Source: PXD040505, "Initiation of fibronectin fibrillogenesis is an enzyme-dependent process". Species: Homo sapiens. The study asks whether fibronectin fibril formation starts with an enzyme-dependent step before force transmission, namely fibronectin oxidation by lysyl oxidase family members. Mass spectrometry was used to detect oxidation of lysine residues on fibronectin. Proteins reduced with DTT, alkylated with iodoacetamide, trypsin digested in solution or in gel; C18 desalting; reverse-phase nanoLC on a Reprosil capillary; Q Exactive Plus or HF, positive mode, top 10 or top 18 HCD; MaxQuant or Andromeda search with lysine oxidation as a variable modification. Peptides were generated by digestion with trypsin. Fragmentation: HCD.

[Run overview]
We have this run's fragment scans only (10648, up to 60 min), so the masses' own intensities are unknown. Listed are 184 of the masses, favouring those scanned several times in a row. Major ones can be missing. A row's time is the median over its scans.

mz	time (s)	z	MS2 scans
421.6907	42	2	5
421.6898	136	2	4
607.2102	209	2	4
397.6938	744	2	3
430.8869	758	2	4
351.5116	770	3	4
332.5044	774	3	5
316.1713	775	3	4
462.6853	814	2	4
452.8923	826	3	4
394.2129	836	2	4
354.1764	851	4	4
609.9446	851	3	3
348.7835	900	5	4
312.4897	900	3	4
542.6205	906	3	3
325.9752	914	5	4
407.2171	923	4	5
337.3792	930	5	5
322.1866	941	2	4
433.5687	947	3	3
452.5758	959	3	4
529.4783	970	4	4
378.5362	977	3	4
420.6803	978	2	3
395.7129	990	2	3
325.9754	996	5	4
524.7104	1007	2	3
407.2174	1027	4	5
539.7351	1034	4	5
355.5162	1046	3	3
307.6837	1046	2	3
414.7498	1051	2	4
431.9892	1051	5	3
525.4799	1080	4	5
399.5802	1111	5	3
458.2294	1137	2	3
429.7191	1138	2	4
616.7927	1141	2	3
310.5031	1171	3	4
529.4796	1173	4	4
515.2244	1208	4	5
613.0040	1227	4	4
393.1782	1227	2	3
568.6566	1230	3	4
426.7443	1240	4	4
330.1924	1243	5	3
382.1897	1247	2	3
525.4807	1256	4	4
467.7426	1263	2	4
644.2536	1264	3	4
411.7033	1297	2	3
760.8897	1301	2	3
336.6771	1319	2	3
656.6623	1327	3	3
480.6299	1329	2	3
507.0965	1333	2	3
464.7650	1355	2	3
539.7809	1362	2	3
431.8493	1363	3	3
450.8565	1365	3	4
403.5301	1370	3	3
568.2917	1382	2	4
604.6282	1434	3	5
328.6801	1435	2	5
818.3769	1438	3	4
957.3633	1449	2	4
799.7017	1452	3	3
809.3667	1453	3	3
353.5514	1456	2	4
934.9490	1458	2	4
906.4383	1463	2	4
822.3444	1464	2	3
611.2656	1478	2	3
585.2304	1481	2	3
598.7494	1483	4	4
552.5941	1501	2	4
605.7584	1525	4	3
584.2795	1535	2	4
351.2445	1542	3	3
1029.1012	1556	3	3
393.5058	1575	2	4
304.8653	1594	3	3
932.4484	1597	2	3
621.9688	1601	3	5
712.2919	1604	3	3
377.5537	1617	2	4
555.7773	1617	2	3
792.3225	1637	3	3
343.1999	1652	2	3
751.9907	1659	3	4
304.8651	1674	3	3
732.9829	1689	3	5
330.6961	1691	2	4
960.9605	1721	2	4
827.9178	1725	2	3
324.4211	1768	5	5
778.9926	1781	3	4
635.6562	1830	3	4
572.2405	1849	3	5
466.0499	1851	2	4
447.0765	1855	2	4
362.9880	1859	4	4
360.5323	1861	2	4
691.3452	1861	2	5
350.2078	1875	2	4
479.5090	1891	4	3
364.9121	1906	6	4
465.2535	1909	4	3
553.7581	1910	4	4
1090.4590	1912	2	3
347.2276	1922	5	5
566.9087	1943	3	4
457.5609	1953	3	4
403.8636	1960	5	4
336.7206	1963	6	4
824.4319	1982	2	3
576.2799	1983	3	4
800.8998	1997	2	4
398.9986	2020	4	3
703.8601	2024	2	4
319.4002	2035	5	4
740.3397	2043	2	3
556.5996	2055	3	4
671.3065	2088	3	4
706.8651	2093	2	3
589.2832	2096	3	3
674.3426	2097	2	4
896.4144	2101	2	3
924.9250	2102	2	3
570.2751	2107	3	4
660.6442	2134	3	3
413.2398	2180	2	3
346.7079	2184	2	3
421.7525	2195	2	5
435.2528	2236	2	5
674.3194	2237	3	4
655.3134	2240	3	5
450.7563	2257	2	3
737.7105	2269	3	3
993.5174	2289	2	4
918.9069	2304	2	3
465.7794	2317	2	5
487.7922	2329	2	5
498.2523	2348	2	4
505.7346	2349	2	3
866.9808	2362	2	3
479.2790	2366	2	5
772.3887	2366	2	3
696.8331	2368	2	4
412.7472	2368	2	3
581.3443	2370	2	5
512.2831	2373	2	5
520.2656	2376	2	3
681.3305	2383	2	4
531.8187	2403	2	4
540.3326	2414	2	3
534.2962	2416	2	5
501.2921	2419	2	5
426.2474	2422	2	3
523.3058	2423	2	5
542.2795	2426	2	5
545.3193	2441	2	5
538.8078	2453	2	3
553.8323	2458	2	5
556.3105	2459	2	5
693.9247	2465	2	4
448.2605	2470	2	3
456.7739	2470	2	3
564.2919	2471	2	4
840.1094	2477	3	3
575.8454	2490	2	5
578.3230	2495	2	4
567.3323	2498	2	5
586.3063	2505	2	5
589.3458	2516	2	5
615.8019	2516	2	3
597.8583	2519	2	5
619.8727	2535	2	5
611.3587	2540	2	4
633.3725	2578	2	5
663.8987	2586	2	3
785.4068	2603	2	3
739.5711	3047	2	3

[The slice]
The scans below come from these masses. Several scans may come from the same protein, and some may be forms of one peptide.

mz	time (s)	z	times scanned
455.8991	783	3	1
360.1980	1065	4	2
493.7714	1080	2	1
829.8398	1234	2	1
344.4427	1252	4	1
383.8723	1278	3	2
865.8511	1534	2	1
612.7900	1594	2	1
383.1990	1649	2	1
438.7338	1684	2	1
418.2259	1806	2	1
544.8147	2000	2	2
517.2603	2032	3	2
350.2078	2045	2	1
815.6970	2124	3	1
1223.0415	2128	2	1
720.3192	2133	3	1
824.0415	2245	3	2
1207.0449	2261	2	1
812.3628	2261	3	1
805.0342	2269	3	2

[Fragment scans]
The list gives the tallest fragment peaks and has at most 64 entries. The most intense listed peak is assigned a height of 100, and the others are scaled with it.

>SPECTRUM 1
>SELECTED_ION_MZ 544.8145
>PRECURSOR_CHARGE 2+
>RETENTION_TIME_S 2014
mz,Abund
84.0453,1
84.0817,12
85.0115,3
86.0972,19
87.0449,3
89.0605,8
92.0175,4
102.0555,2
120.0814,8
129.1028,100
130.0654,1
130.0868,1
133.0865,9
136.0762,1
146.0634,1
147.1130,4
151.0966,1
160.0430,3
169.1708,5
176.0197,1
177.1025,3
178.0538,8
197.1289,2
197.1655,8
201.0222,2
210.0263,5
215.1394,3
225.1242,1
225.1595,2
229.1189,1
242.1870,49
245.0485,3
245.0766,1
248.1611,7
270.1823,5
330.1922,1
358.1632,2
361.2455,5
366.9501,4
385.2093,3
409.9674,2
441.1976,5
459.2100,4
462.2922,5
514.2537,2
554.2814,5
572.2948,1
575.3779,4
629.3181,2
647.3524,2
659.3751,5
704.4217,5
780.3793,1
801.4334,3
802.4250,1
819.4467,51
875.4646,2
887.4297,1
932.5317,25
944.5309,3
Putative peptide: (+57.02)-VLDELTLTK 0.80 or something else 0.20
Assignments:
147.1130 → y1
248.1611 → y2
361.2455 → y3
462.2922 → y4
575.3779 → y5
704.4217 → y6
819.4467 → y7
932.5317 → y8
270.1823 → b2
385.2093 → b3
514.2537 → b4
130.0868 → y1-NH3
801.4334 → y7-H2O
802.4250 → y7-NH3
129.1028 → a1
242.1870 → a2
197.1289 → internal LT-H2O
215.1394 → internal LT
229.1189 → internal LD
245.0766 → internal DE
358.1632 → internal LDE
459.2100 → internal DELT
84.0453 → E-H2O immonium
84.0817 → K-NH3 immonium
86.0972 → L/I immonium
102.0555 → E immonium

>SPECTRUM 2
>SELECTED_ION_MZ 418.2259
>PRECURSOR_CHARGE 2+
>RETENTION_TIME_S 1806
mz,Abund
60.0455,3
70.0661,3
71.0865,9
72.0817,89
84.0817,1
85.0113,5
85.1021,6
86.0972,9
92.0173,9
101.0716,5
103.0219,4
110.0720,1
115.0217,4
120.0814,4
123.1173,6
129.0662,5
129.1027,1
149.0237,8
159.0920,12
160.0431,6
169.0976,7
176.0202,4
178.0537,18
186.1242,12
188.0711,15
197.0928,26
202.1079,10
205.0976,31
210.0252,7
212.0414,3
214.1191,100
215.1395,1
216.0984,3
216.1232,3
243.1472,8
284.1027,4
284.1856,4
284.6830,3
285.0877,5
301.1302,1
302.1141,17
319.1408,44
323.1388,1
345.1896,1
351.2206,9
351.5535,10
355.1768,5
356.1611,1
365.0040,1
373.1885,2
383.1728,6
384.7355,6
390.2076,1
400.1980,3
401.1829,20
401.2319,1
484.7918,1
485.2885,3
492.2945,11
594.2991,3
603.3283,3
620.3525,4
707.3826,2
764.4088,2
Putative peptide: AGSQGLRF 0.75 or something else 0.25
Assignments:
492.2945 → y4
620.3525 → y5
707.3826 → y6
764.4088 → y7
129.0662 → b2
216.0984 → b3
401.1829 → b5
603.3283 → y5-NH3
345.1896 → y6-H2O++
383.1728 → b5-H2O
101.0716 → a2
60.0455 → S immonium
86.0972 → L/I immonium
120.0814 → F immonium

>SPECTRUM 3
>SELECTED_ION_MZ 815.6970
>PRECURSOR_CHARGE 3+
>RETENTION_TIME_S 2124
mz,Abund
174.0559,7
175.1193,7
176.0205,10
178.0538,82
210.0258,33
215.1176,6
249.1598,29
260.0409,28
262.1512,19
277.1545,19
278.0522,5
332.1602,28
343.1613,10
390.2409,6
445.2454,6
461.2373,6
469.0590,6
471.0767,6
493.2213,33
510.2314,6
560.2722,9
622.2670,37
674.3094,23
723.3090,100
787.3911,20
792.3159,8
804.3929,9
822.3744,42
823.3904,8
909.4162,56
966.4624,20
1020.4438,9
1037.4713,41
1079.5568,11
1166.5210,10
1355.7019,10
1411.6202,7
Putative peptide: IW(+31.99)LDNLSC(+57.02)SGTEQSVTEC(+57.02)ASR 0.90
Assignments:
175.1193 → y1
262.1512 → y2
493.2213 → y4
622.2670 → y5
723.3090 → y6
822.3744 → y7
909.4162 → y8
1037.4713 → y9
1166.5210 → y10
1411.6202 → y13
332.1602 → b2
445.2454 → b3
560.2722 → b4
674.3094 → b5
787.3911 → b6
1020.4438 → y9-NH3
510.2314 → y9-H2O++
343.1613 → internal LDN

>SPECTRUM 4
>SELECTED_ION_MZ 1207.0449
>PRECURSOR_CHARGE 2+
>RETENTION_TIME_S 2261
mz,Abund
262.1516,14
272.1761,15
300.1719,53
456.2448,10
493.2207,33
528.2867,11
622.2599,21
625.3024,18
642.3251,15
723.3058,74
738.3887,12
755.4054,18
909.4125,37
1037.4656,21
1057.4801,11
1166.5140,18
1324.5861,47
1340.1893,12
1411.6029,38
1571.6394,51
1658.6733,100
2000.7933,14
Relative to scan 3, this peptide measures about 31.99 Da lighter. Recurring here: that scan's y2, y4, y5, y6, y8, y9, y10 and y13. Shifted by that mass: scan 3's b2 to 300.1719, b4 to 528.2867, b5 to 642.3251, b6 to 755.4054.
Putative peptide: IWLDNLSC(+57.02)SGTEQSVTEC(+57.02)ASR 0.99
Assignments:
262.1516 → y2
493.2207 → y4
622.2599 → y5
723.3058 → y6
909.4125 → y8
1037.4656 → y9
1166.5140 → y10
1324.5861 → y12
1411.6029 → y13
1571.6394 → y14
1658.6733 → y15
2000.7933 → y18
1057.4801 → y19++
300.1719 → b2
528.2867 → b4
642.3251 → b5
755.4054 → b6
625.3024 → b5-NH3
738.3887 → b6-NH3
272.1761 → a2
456.2448 → internal LDNL

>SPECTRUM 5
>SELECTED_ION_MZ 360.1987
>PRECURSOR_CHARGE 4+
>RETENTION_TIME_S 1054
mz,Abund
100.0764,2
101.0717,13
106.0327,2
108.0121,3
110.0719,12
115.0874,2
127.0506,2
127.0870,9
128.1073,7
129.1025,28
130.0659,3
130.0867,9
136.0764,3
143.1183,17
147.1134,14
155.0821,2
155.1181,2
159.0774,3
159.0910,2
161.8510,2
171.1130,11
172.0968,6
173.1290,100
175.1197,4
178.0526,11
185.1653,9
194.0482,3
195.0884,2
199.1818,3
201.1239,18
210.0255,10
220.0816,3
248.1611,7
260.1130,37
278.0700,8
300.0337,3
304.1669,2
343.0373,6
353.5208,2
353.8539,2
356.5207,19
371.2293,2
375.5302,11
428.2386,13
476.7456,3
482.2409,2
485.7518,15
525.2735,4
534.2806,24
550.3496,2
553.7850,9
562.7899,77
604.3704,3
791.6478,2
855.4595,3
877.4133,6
Putative peptide: TVIGPDGH(+57.02)KEVTK 0.65 or something else 0.35
Assignments:
147.1134 → y1
248.1611 → y2
604.3704 → y5
428.2386 → y7++
485.7518 → y8++
534.2806 → y9++
356.5207 → y9+++
562.7899 → y10++
375.5302 → y10+++
201.1239 → b2
371.2293 → b4
129.1025 → y1-H2O
130.0867 → y1-NH3
476.7456 → y8-H2O++
525.2735 → y9-H2O++
553.7850 → y10-H2O++
173.1290 → a2
127.0870 → internal GP-CO
143.1183 → internal IG-CO
155.0821 → internal GP
171.1130 → internal IG
110.0719 → H immonium

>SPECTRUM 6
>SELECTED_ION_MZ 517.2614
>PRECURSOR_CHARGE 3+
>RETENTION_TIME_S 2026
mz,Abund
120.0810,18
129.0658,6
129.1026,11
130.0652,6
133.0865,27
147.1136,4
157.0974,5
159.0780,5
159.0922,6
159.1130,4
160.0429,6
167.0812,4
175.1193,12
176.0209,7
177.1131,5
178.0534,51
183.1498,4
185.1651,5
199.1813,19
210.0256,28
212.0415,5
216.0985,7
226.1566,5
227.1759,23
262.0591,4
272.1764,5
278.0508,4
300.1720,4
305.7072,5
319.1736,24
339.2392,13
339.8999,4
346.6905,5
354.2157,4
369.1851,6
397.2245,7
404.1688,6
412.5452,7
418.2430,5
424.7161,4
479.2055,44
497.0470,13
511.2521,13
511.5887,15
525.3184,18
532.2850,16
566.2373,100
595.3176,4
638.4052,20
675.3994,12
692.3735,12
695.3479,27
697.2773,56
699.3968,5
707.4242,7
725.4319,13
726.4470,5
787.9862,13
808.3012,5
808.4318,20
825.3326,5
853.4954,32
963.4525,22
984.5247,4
Putative peptide: KPIWLSQMSC(+57.02)SGR 0.99
Assignments:
175.1193 → y1
319.1736 → y3
479.2055 → y4
566.2373 → y5
697.2773 → y6
825.3326 → y7
226.1566 → b2
339.2392 → b3
525.3184 → b4
638.4052 → b5
725.4319 → b6
853.4954 → b7
984.5247 → b8
808.3012 → y7-NH3
404.1688 → y7-H2O++
707.4242 → b6-H2O
354.2157 → b6-H2O++
418.2430 → b7-H2O++
511.2521 → p-H2O+++
511.5887 → p-NH3+++
216.0985 → internal SQ
272.1764 → internal IW-CO
300.1720 → internal IW
397.2245 → internal PIW
159.0922 → W immonium

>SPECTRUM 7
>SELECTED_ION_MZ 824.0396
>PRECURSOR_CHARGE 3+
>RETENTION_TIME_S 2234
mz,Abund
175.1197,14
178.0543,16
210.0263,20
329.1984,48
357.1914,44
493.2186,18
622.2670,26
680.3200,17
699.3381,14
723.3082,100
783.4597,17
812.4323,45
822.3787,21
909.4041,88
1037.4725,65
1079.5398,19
Compared with scan 4, this peptide measures about 57.02 Da heavier. Shared peaks include that scan's y4, y5, y6, y8 and y9. Moved by the same mass: scan 4's b2 to 357.1914, b5 to 699.3381, b6 to 812.4323.
Putative peptide: (+57.02)-IWLDNLSC(+57.02)SGTEQSVTEC(+57.02)ASR 0.70 or something else 0.30
Assignments:
175.1197 → y1
493.2186 → y4
622.2670 → y5
723.3082 → y6
822.3787 → y7
909.4041 → y8
1037.4725 → y9
357.1914 → b2
699.3381 → b5
812.4323 → b6
329.1984 → a2

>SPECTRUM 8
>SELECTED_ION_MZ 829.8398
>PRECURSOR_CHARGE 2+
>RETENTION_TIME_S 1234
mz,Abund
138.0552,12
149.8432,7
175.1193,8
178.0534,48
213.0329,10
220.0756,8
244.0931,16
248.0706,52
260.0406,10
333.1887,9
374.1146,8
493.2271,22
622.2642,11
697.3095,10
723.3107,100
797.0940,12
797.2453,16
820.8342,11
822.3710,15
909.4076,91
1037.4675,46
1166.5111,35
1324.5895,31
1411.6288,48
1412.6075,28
Against scan 4, this peptide measures about 754.41 Da lighter. Shared peaks include that scan's y4, y5, y6, y8, y9, y10, y12 and y13.
Putative peptide: SC(+57.02)SGTEQSVTEC(+57.02)ASR 0.99
Assignments:
175.1193 → y1
333.1887 → y3
493.2271 → y4
622.2642 → y5
723.3107 → y6
822.3710 → y7
909.4076 → y8
1037.4675 → y9
1166.5111 → y10
1324.5895 → y12
1411.6288 → y13
248.0706 → b2
697.3095 → y13-H2O++
374.1146 → b4-H2O
220.0756 → a2
820.8342 → p-H2O++

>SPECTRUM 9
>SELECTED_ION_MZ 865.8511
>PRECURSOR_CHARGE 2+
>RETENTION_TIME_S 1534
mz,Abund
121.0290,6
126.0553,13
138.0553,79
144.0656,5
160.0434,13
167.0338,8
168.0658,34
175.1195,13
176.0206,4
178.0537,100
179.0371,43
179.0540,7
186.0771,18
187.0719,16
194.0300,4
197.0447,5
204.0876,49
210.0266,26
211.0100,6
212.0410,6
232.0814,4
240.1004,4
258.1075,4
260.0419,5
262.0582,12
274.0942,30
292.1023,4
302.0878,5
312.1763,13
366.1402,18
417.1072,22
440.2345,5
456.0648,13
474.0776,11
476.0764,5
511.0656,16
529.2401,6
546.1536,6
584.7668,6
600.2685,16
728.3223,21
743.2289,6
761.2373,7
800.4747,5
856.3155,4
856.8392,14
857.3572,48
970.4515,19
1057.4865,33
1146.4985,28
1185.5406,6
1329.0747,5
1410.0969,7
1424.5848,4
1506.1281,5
Putative peptide: C(+39.99)SGEEQSLEQC(+57.02)QHR 0.70 or something else 0.30
Assignments:
175.1195 → y1
312.1763 → y2
440.2345 → y3
600.2685 → y4
728.3223 → y5
857.3572 → y6
970.4515 → y7
1057.4865 → y8
529.2401 → y8++
1185.5406 → y9
417.1072 → b4
546.1536 → b5
761.2373 → b7
584.7668 → y9-NH3++
743.2289 → b7-H2O
856.3155 → b8-H2O
856.8392 → p-H2O++

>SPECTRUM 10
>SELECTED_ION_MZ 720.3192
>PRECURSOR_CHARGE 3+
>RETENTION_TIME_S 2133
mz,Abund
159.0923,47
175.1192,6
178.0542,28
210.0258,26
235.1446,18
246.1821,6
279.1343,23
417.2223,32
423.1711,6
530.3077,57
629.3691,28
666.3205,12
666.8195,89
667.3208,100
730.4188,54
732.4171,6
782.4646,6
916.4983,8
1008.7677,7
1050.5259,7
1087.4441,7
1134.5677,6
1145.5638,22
Putative peptide: VYC(+57.02)DMNTEN(+0.98)GGWTVIQNR via the M+1 peak 0.85 or something else 0.15
Assignments:
175.1192 → y1
417.2223 → y3
530.3077 → y4
629.3691 → y5
730.4188 → y6
916.4983 → y7
1145.5638 → y10
423.1711 → b3
235.1446 → a2
159.0923 → W immonium

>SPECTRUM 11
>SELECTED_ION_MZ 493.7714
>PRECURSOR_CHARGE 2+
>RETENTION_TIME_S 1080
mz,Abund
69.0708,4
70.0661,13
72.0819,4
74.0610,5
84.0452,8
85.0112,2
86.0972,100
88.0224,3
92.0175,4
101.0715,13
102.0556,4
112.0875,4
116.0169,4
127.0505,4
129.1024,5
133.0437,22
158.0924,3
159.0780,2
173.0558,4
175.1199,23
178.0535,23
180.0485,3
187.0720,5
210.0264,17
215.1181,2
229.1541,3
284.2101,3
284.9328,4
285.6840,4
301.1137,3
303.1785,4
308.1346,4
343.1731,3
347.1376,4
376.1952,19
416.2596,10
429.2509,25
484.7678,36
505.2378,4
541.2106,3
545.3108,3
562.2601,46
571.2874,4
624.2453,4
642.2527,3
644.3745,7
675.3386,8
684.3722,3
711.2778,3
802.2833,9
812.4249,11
Putative peptide: EGRVEIQR 0.99
Assignments:
175.1199 → y1
303.1785 → y2
416.2596 → y3
545.3108 → y4
644.3745 → y5
429.2509 → y7++
187.0720 → b2
343.1731 → b3
571.2874 → b5
684.3722 → b6
812.4249 → b7
158.0924 → y1-NH3
102.0556 → a1
159.0780 → a2
484.7678 → p-H2O++
72.0819 → V immonium
84.0452 → E-H2O immonium
86.0972 → L/I immonium
101.0715 → Q immonium
112.0875 → R-NH3 immonium

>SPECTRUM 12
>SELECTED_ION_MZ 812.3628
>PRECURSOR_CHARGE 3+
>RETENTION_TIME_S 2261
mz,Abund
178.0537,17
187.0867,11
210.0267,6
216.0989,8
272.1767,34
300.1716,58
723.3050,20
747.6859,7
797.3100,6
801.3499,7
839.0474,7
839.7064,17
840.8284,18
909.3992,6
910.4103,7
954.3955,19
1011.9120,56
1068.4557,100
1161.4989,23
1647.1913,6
Putative peptide: IWLDNLSC(+57.02)SGTEQSVTEC(+57.02)ASR + a sodium ion in place of a proton (+21.982 Da) (site open) 0.40 or something else 0.60
Assignments:
723.3050 → y6
909.3992 → y8
797.3100 → y14++
840.8284 → y15++
954.3955 → y17++
1011.9120 → y18++
1068.4557 → y19++
1161.4989 → y20++
300.1716 → b2
272.1767 → a2
216.0989 → internal QS
910.4103 → y8 isotope

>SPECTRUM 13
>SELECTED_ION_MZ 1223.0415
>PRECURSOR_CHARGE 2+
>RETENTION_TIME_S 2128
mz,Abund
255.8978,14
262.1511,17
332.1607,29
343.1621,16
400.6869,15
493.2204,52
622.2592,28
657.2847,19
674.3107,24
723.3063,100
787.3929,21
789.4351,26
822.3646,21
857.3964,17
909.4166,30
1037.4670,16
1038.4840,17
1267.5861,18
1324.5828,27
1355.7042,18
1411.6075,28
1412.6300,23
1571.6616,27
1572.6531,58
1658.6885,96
The same neutral mass as scan 3, at another charge and at about the same time. Shared peaks include that scan's y2, y4, y5, y6, y7, y8, y9 and y13.
Putative peptide: IW(+31.99)LDNLSC(+57.02)SGTEQSVTEC(+57.02)ASR 0.90
Assignments:
262.1511 → y2
493.2204 → y4
622.2592 → y5
723.3063 → y6
822.3646 → y7
909.4166 → y8
1037.4670 → y9
1324.5828 → y12
1411.6075 → y13
1571.6616 → y14
1658.6885 → y15
332.1607 → b2
674.3107 → b5
787.3929 → b6
657.2847 → b5-NH3
857.3964 → b7-NH3
343.1621 → internal LDN

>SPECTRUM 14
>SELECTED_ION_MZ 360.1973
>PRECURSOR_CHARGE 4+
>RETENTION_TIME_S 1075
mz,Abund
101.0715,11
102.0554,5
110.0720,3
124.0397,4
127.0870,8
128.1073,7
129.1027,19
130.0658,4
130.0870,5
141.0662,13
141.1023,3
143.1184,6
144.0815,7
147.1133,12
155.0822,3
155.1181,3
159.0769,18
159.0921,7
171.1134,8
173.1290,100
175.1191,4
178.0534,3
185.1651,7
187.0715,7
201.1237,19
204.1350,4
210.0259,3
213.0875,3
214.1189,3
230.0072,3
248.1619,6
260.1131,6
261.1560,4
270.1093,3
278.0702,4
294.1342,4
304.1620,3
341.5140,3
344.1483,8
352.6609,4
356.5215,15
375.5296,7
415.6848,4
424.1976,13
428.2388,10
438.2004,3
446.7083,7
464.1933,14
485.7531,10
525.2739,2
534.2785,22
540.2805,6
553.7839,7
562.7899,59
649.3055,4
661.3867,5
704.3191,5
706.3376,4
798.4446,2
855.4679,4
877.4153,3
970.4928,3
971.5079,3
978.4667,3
Putative peptide: TVIGPDGHK(+57.02)EVTK 0.40 or TVIGPDGHKE(+57.02)VTK 0.30 or something else 0.30
The fragments leave the site open.
Assignments (best match):
147.1133 → y1
248.1619 → y2
661.3867 → y5
798.4446 → y6
855.4679 → y7
428.2388 → y7++
970.4928 → y8
485.7531 → y8++
534.2785 → y9++
356.5215 → y9+++
562.7899 → y10++
375.5296 → y10+++
201.1237 → b2
129.1027 → y1-H2O
130.0870 → y1-NH3
525.2739 → y9-H2O++
553.7839 → y10-H2O++
173.1290 → a2
127.0870 → internal GP-CO
143.1184 → internal IG-CO
155.0822 → internal GP
171.1134 → internal IG
213.0875 → internal PD
270.1093 → internal GPD
102.0554 → E immonium
110.0720 → H immonium

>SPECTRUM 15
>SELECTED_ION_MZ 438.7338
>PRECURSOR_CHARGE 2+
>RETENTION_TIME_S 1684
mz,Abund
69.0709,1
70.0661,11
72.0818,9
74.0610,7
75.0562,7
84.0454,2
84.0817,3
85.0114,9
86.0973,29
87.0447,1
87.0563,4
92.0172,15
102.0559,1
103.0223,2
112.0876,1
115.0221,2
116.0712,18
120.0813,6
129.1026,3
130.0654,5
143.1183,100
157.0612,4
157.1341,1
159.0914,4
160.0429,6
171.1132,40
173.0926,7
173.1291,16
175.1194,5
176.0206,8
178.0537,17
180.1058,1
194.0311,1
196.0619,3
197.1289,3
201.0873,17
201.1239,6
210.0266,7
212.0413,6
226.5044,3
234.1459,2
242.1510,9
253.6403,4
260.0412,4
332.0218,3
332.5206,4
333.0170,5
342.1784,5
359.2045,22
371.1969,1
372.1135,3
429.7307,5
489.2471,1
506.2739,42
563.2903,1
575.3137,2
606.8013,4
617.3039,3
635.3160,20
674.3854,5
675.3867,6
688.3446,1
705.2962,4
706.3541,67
Putative peptide: GIAEFPSR 0.98
Assignments:
175.1194 → y1
359.2045 → y3
506.2739 → y4
253.6403 → y4++
635.3160 → y5
706.3541 → y6
171.1132 → b2
242.1510 → b3
371.1969 → b4
342.1784 → y3-NH3
489.2471 → y4-NH3
617.3039 → y5-H2O
688.3446 → y6-H2O
143.1183 → a2
429.7307 → p-H2O++
173.0926 → internal AE-CO
201.0873 → internal AE
70.0661 → P immonium
84.0454 → E-H2O immonium
86.0973 → L/I immonium
102.0559 → E immonium
112.0876 → R-NH3 immonium
120.0813 → F immonium

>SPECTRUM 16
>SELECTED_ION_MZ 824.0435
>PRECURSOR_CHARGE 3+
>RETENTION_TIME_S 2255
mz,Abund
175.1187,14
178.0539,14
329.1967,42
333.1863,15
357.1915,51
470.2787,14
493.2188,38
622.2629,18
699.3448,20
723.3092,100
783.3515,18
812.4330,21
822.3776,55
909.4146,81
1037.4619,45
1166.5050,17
Compared with scan 4, the neutral mass is about 57.03 Da heavier. Recurring here: scan 4's y4, y5, y6, y8, y9 and y10. Shifted by that mass: scan 4's b5 to 699.3448, b6 to 812.4330.
Putative peptide: (+57.02)-IWLDNLSC(+57.02)SGTEQSVTEC(+57.02)ASR 0.70 or something else 0.30
Assignments:
175.1187 → y1
333.1863 → y3
493.2188 → y4
622.2629 → y5
723.3092 → y6
822.3776 → y7
909.4146 → y8
1037.4619 → y9
1166.5050 → y10
357.1915 → b2
470.2787 → b3
699.3448 → b5
812.4330 → b6
329.1967 → a2

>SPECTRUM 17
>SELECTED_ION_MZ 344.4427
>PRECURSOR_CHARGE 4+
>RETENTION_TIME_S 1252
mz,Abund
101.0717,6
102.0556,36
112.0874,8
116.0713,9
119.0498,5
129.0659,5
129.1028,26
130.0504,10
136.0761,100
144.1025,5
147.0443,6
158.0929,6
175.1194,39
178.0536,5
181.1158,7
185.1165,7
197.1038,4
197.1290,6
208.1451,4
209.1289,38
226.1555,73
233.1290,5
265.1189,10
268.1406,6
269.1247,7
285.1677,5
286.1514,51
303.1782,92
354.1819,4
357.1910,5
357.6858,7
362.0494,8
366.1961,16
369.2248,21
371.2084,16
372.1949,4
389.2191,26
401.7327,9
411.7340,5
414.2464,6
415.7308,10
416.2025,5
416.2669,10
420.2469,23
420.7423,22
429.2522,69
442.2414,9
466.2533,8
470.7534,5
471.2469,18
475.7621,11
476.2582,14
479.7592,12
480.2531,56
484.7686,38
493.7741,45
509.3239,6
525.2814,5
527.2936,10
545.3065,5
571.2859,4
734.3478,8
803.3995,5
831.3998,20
Relative to scan 11, the neutral mass is about 388.21 Da heavier. Recurring here: that scan's y1, y2, y3, y4 and y7++.
Putative peptide: KPYEGRVEIQR 0.99
Assignments:
175.1194 → y1
303.1782 → y2
416.2669 → y3
545.3065 → y4
429.2522 → y7++
493.7741 → y8++
226.1555 → b2
389.2191 → b3
366.1961 → b6++
415.7308 → b7++
480.2531 → b8++
158.0929 → y1-NH3
285.1677 → y2-H2O
286.1514 → y2-NH3
527.2936 → y4-H2O
420.2469 → y7-H2O++
420.7423 → y7-NH3++
484.7686 → y8-H2O++
208.1451 → b2-H2O
209.1289 → b2-NH3
371.2084 → b3-H2O
372.1949 → b3-NH3
357.1910 → b6-H2O++
357.6858 → b6-NH3++
471.2469 → b8-H2O++
442.2414 → internal EGRV
101.0717 → Q immonium
102.0556 → E immonium
112.0874 → R-NH3 immonium
136.0761 → Y immonium

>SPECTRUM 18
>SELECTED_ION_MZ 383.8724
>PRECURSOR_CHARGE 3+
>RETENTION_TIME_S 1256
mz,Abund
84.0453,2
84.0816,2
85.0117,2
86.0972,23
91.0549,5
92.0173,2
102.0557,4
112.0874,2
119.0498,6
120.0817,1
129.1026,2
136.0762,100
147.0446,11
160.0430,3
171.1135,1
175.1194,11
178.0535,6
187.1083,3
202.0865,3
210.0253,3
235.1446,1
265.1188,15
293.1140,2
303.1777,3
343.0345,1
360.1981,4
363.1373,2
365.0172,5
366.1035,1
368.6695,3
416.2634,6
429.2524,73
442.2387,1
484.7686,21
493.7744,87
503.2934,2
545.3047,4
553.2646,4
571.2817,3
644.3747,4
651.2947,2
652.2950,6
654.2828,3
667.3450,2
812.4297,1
Relative to scan 11, this peptide measures about 163.07 Da heavier. Recurring here: scan 11's y1, y2, y3, y4, y5 and y7++.
Putative peptide: YEGRVEIQR 0.99
Assignments:
175.1194 → y1
303.1777 → y2
416.2634 → y3
545.3047 → y4
644.3747 → y5
429.2524 → y7++
493.7744 → y8++
293.1140 → b2
484.7686 → y8-H2O++
265.1188 → a2
442.2387 → internal EGRV
84.0453 → E-H2O immonium
86.0972 → L/I immonium
102.0557 → E immonium
112.0874 → R-NH3 immonium
136.0762 → Y immonium

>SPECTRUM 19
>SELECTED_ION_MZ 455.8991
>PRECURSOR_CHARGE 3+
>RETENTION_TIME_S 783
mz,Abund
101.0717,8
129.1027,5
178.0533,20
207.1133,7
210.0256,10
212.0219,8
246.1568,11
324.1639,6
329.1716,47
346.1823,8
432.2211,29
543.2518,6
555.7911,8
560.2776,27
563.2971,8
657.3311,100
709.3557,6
Putative peptide: EPTRPQPGGGDVR 0.80 or something else 0.20
Assignments:
560.2776 → y6
657.3311 → y7
329.1716 → y7++
709.3557 → b6
432.2211 → b8++
543.2518 → y6-NH3
563.2971 → b5-H2O
346.1823 → b6-H2O++
101.0717 → Q immonium

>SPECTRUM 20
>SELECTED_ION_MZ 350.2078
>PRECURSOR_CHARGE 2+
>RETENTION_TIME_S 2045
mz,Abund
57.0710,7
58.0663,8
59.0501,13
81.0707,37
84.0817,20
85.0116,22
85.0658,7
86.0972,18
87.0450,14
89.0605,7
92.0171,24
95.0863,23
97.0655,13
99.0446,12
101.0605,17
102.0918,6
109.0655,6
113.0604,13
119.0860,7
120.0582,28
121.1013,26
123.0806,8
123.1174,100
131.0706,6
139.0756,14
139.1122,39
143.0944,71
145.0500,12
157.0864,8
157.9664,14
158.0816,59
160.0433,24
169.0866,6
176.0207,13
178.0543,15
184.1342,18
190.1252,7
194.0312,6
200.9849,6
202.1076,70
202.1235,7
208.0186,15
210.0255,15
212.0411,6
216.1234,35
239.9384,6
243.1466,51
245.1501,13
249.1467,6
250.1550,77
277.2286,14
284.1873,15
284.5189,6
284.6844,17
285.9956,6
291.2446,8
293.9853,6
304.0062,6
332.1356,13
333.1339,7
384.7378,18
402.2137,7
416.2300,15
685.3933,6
Putative peptide: not identified

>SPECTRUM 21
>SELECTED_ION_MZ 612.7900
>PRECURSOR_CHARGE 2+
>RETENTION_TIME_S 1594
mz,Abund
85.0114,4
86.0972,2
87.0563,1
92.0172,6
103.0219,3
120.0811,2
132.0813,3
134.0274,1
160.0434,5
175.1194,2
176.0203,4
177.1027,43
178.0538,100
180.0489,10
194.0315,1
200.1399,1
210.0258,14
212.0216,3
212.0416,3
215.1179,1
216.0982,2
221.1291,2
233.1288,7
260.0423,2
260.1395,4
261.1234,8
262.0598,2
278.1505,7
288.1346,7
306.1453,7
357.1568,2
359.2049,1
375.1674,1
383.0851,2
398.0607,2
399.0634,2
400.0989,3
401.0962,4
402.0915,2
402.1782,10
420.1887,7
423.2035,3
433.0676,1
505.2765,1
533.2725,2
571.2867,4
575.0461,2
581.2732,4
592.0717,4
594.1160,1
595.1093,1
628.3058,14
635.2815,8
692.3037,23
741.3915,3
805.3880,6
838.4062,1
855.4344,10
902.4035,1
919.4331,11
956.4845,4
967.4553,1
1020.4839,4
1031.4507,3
Putative peptide: FGTNIDLSDDK 0.90
Assignments:
692.3037 → y6
805.3880 → y7
919.4331 → y8
1020.4839 → y9
306.1453 → b3
420.1887 → b4
533.2725 → b5
902.4035 → y8-NH3
288.1346 → b3-H2O
402.1782 → b4-H2O
177.1027 → a2
278.1505 → a3
505.2765 → a5
86.0972 → L/I immonium
87.0563 → N immonium
120.0811 → F immonium

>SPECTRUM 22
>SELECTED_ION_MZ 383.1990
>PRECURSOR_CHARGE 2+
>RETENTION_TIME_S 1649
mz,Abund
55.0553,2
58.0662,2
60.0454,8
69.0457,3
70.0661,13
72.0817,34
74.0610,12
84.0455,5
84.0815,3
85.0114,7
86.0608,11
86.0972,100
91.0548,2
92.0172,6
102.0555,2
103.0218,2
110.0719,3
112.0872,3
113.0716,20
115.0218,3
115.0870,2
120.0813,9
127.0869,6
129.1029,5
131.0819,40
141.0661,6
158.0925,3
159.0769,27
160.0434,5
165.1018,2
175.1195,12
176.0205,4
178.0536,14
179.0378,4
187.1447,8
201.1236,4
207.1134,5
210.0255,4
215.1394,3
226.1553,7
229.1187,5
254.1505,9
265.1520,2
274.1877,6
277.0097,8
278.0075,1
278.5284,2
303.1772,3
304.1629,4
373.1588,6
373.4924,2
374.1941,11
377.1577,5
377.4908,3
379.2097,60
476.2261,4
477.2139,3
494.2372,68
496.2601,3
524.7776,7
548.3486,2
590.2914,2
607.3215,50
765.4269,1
Putative peptide: GTLDGFR 0.95
Assignments:
175.1195 → y1
379.2097 → y3
494.2372 → y4
607.3215 → y5
304.1629 → y5++
159.0769 → b2
158.0925 → y1-NH3
476.2261 → y4-H2O
477.2139 → y4-NH3
590.2914 → y5-NH3
141.0661 → b2-H2O
254.1505 → b3-H2O
131.0819 → a2
374.1941 → p-H2O++
187.1447 → internal TL-CO
201.1236 → internal LD-CO
215.1394 → internal TL
229.1187 → internal LD
74.0610 → T immonium
86.0972 → L/I immonium
112.0872 → R-NH3 immonium
120.0813 → F immonium

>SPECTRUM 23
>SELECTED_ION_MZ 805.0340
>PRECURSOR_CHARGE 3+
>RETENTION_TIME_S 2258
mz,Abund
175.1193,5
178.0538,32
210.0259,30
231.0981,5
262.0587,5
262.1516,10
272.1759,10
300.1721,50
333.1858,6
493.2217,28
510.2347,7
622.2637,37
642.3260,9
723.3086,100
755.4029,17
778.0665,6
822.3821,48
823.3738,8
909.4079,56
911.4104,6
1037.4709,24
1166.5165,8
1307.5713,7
The same neutral mass as scan 4, in a different charge state and at about the same time. The peaks in common include scan 4's b6, y2, y4, y5, y6, y8, y9 and y10.
Putative peptide: IWLDNLSC(+57.02)SGTEQSVTEC(+57.02)ASR 0.99
Assignments:
175.1193 → y1
262.1516 → y2
333.1858 → y3
493.2217 → y4
622.2637 → y5
723.3086 → y6
822.3821 → y7
909.4079 → y8
1037.4709 → y9
1166.5165 → y10
300.1721 → b2
642.3260 → b5
755.4029 → b6
510.2347 → y9-H2O++
1307.5713 → y12-NH3
272.1759 → a2
231.0981 → internal TE

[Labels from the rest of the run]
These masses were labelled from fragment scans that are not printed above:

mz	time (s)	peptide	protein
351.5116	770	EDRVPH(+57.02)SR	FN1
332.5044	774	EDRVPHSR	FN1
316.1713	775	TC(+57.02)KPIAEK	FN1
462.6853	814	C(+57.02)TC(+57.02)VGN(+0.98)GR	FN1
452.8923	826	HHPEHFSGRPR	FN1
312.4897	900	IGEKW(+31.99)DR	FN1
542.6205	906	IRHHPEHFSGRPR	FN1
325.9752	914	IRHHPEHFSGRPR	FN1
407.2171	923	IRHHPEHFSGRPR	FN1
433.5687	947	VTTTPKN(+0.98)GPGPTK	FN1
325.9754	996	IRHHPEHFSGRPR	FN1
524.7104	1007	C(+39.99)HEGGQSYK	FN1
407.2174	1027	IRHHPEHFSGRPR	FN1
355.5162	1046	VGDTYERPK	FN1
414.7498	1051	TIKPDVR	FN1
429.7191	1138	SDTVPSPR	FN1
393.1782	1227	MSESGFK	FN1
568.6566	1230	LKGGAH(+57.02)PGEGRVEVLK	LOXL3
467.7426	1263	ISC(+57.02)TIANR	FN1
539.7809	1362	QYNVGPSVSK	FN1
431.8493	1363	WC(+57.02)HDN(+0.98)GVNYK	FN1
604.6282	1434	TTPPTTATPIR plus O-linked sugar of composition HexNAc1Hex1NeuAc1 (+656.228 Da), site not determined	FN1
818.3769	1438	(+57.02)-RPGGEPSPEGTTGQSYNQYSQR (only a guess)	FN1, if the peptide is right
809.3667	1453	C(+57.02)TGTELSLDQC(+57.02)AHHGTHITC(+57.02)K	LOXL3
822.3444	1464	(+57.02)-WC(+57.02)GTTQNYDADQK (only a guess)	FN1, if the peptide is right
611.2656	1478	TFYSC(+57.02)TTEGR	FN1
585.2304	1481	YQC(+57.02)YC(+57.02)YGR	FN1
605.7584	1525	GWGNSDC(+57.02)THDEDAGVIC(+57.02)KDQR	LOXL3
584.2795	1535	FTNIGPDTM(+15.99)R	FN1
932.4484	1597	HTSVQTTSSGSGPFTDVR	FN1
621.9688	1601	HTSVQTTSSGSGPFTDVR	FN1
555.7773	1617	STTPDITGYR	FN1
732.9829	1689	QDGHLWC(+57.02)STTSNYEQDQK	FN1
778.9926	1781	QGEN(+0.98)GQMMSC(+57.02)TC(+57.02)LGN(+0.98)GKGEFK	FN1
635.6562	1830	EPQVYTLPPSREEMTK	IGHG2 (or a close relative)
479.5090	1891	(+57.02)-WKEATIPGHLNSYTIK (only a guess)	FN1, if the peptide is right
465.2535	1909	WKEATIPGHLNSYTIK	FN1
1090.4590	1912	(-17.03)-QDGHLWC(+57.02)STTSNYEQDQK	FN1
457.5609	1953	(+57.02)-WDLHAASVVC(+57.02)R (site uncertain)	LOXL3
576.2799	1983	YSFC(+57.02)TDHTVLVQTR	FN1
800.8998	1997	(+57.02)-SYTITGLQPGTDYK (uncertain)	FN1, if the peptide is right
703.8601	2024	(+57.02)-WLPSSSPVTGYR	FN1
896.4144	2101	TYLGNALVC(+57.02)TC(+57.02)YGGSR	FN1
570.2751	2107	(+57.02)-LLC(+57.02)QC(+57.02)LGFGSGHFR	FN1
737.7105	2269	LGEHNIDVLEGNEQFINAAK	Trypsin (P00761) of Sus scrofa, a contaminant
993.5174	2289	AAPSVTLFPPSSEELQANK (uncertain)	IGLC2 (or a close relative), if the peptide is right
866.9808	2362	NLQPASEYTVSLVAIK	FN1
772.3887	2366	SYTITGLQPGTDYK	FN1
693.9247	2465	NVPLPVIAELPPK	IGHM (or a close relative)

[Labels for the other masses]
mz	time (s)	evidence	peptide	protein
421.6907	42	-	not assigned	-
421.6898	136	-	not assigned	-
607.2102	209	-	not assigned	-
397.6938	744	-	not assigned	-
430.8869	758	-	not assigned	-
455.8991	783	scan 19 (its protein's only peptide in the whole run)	EPTRPQPGGGDVR (uncertain)	XIRP1, if the peptide is right (rests on one peptide)
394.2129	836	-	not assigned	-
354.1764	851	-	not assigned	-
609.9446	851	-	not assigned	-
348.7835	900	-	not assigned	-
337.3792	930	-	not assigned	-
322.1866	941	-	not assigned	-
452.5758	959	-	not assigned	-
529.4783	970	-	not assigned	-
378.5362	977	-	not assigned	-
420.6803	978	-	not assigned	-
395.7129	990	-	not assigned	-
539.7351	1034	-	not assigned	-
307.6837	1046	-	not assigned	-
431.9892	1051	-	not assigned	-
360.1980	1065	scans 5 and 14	TVIGPDGH(+57.02)KEVTK (uncertain)	FGA, if the peptide is right
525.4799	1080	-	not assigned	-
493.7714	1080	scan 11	EGRVEIQR	LOXL3
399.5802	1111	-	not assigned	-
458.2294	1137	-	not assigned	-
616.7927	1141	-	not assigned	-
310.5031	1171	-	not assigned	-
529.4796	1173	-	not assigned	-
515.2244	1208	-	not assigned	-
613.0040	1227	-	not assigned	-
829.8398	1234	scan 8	SC(+57.02)SGTEQSVTEC(+57.02)ASR	LOXL3
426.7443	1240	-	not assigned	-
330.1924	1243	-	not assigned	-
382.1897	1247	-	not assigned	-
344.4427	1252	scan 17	KPYEGRVEIQR	LOXL3
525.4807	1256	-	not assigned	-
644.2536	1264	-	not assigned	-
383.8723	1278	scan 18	YEGRVEIQR	LOXL3
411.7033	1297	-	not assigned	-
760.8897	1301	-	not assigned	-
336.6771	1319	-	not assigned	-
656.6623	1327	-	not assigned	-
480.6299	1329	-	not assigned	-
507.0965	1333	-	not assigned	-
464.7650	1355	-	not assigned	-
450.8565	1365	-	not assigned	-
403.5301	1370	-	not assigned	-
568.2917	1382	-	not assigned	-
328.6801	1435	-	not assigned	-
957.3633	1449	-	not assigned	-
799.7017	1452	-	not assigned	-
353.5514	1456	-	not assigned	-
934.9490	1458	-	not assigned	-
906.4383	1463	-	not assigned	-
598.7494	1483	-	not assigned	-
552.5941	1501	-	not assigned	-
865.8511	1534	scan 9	C(+39.99)SGEEQSLEQC(+57.02)QHR (uncertain)	CD5L, if the peptide is right
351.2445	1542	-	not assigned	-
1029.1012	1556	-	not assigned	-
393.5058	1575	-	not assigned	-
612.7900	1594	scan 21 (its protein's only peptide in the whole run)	FGTNIDLSDDK	KDM6A (rests on one peptide)
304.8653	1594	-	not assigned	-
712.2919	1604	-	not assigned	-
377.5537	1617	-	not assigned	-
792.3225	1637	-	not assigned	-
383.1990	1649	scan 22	GTLDGFR	FGA
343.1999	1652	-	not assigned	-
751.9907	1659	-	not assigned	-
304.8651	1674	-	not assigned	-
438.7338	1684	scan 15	GIAEFPSR	FGA
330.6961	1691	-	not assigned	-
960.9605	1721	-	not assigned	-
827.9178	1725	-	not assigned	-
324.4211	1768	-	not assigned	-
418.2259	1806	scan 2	AGSQGLRF (uncertain)	LOXL3, if the peptide is right
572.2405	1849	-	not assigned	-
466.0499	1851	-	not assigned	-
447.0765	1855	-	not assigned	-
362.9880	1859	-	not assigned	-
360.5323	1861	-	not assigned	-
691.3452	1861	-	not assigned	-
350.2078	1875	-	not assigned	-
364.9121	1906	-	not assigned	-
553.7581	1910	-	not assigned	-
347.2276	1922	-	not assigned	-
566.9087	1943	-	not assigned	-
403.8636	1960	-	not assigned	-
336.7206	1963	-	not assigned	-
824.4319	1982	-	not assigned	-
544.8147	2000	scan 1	(+57.02)-VLDELTLTK (uncertain)	KRT10 (or a close relative), if the peptide is right
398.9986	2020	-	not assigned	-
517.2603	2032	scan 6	KPIWLSQMSC(+57.02)SGR	CD5L
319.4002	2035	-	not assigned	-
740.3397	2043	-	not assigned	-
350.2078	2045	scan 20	not assigned	-
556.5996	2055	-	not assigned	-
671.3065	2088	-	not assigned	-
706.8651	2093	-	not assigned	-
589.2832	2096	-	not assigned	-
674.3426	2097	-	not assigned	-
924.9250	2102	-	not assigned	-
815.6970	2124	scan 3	IW(+31.99)LDNLSC(+57.02)SGTEQSVTEC(+57.02)ASR	LOXL3
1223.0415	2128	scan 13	IW(+31.99)LDNLSC(+57.02)SGTEQSVTEC(+57.02)ASR	LOXL3
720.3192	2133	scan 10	VYC(+57.02)DMNTEN(+0.98)GGWTVIQNR via the M+1 peak	FGB
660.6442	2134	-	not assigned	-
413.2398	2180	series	likely a PEG-type polymer or detergent, in a series with steps of C2H4O	-
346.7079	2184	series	likely a PEG-type polymer or detergent, in a series with steps of C2H4O	-
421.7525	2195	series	likely a PEG-type polymer or detergent, in a series with steps of C2H4O	-
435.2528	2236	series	likely a PEG-type polymer or detergent, in a series with steps of C2H4O	-
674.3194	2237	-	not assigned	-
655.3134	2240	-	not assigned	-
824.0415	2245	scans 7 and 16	(+57.02)-IWLDNLSC(+57.02)SGTEQSVTEC(+57.02)ASR (uncertain)	LOXL3, if the peptide is right
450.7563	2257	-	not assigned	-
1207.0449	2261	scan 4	IWLDNLSC(+57.02)SGTEQSVTEC(+57.02)ASR	LOXL3
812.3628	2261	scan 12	IWLDNLSC(+57.02)SGTEQSVTEC(+57.02)ASR with a sodium ion in place of a proton (+21.982 Da); the site is not settled (only a guess)	LOXL3, if the peptide is right
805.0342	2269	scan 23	IWLDNLSC(+57.02)SGTEQSVTEC(+57.02)ASR	LOXL3
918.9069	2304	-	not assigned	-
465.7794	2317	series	likely a PEG-type polymer or detergent, in a series with steps of C2H4O	-
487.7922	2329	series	likely a PEG-type polymer or detergent, in a series with steps of C2H4O	-
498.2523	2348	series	likely a PEG-type polymer or detergent, in a series with steps of C2H4O	-
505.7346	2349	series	likely a PEG-type polymer or detergent, in a series with steps of C2H4O	-
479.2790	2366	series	likely a PEG-type polymer or detergent, in a series with steps of C2H4O	-
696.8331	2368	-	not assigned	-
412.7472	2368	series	likely a PEG-type polymer or detergent, in a series with steps of C2H4O	-
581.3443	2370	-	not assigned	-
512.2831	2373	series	likely a PEG-type polymer or detergent, in a series with steps of C2H4O	-
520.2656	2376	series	likely a PEG-type polymer or detergent, in a series with steps of C2H4O	-
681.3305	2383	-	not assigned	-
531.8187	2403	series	likely a PEG-type polymer or detergent, in a series with steps of C2H4O	-
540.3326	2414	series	likely a PEG-type polymer or detergent, in a series with steps of C2H4O	-
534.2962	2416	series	likely a PEG-type polymer or detergent, in a series with steps of C2H4O	-
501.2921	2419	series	likely a PEG-type polymer or detergent, in a series with steps of C2H4O	-
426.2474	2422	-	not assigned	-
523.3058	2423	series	likely a PEG-type polymer or detergent, in a series with steps of C2H4O	-
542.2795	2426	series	likely a PEG-type polymer or detergent, in a series with steps of C2H4O	-
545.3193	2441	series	likely a PEG-type polymer or detergent, in a series with steps of C2H4O	-
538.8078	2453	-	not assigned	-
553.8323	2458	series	likely a PEG-type polymer or detergent, in a series with steps of C2H4O	-
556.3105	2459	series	likely a PEG-type polymer or detergent, in a series with steps of C2H4O	-
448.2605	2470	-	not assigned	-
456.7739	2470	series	likely a PEG-type polymer or detergent, in a series with steps of C2H4O	-
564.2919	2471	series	likely a PEG-type polymer or detergent, in a series with steps of C2H4O	-
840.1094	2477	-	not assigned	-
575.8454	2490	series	likely a PEG-type polymer or detergent, in a series with steps of C2H4O	-
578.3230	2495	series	likely a PEG-type polymer or detergent, in a series with steps of C2H4O	-
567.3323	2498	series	likely a PEG-type polymer or detergent, in a series with steps of C2H4O	-
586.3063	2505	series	likely a PEG-type polymer or detergent, in a series with steps of C2H4O	-
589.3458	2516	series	likely a PEG-type polymer or detergent, in a series with steps of C2H4O	-
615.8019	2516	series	likely a PEG-type polymer or detergent, in a series with steps of C2H4O	-
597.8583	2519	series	likely a PEG-type polymer or detergent, in a series with steps of C2H4O	-
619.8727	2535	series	likely a PEG-type polymer or detergent, in a series with steps of C2H4O	-
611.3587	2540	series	likely a PEG-type polymer or detergent, in a series with steps of C2H4O	-
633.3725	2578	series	likely a PEG-type polymer or detergent, in a series with steps of C2H4O	-
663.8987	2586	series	likely a PEG-type polymer or detergent, in a series with steps of C2H4O	-
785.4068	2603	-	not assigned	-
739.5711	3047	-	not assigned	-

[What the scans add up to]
- Scans 3, 4, 8, 11, 13, 17, 18 and 23: 5 peptides of Lysyl oxidase homolog 3 (LOXL3, P58215). These scans cover residues 52-62 and 107-127 of its 753 residues. Scans 2, 7, 12 and 16 may belong here too.
- Scans 15 and 22: 2 peptides of Fibrinogen alpha chain (FGA, P02671). These scans cover residues 504-510 and 566-573 of its 866 residues. Scans 5 and 14 may belong here too.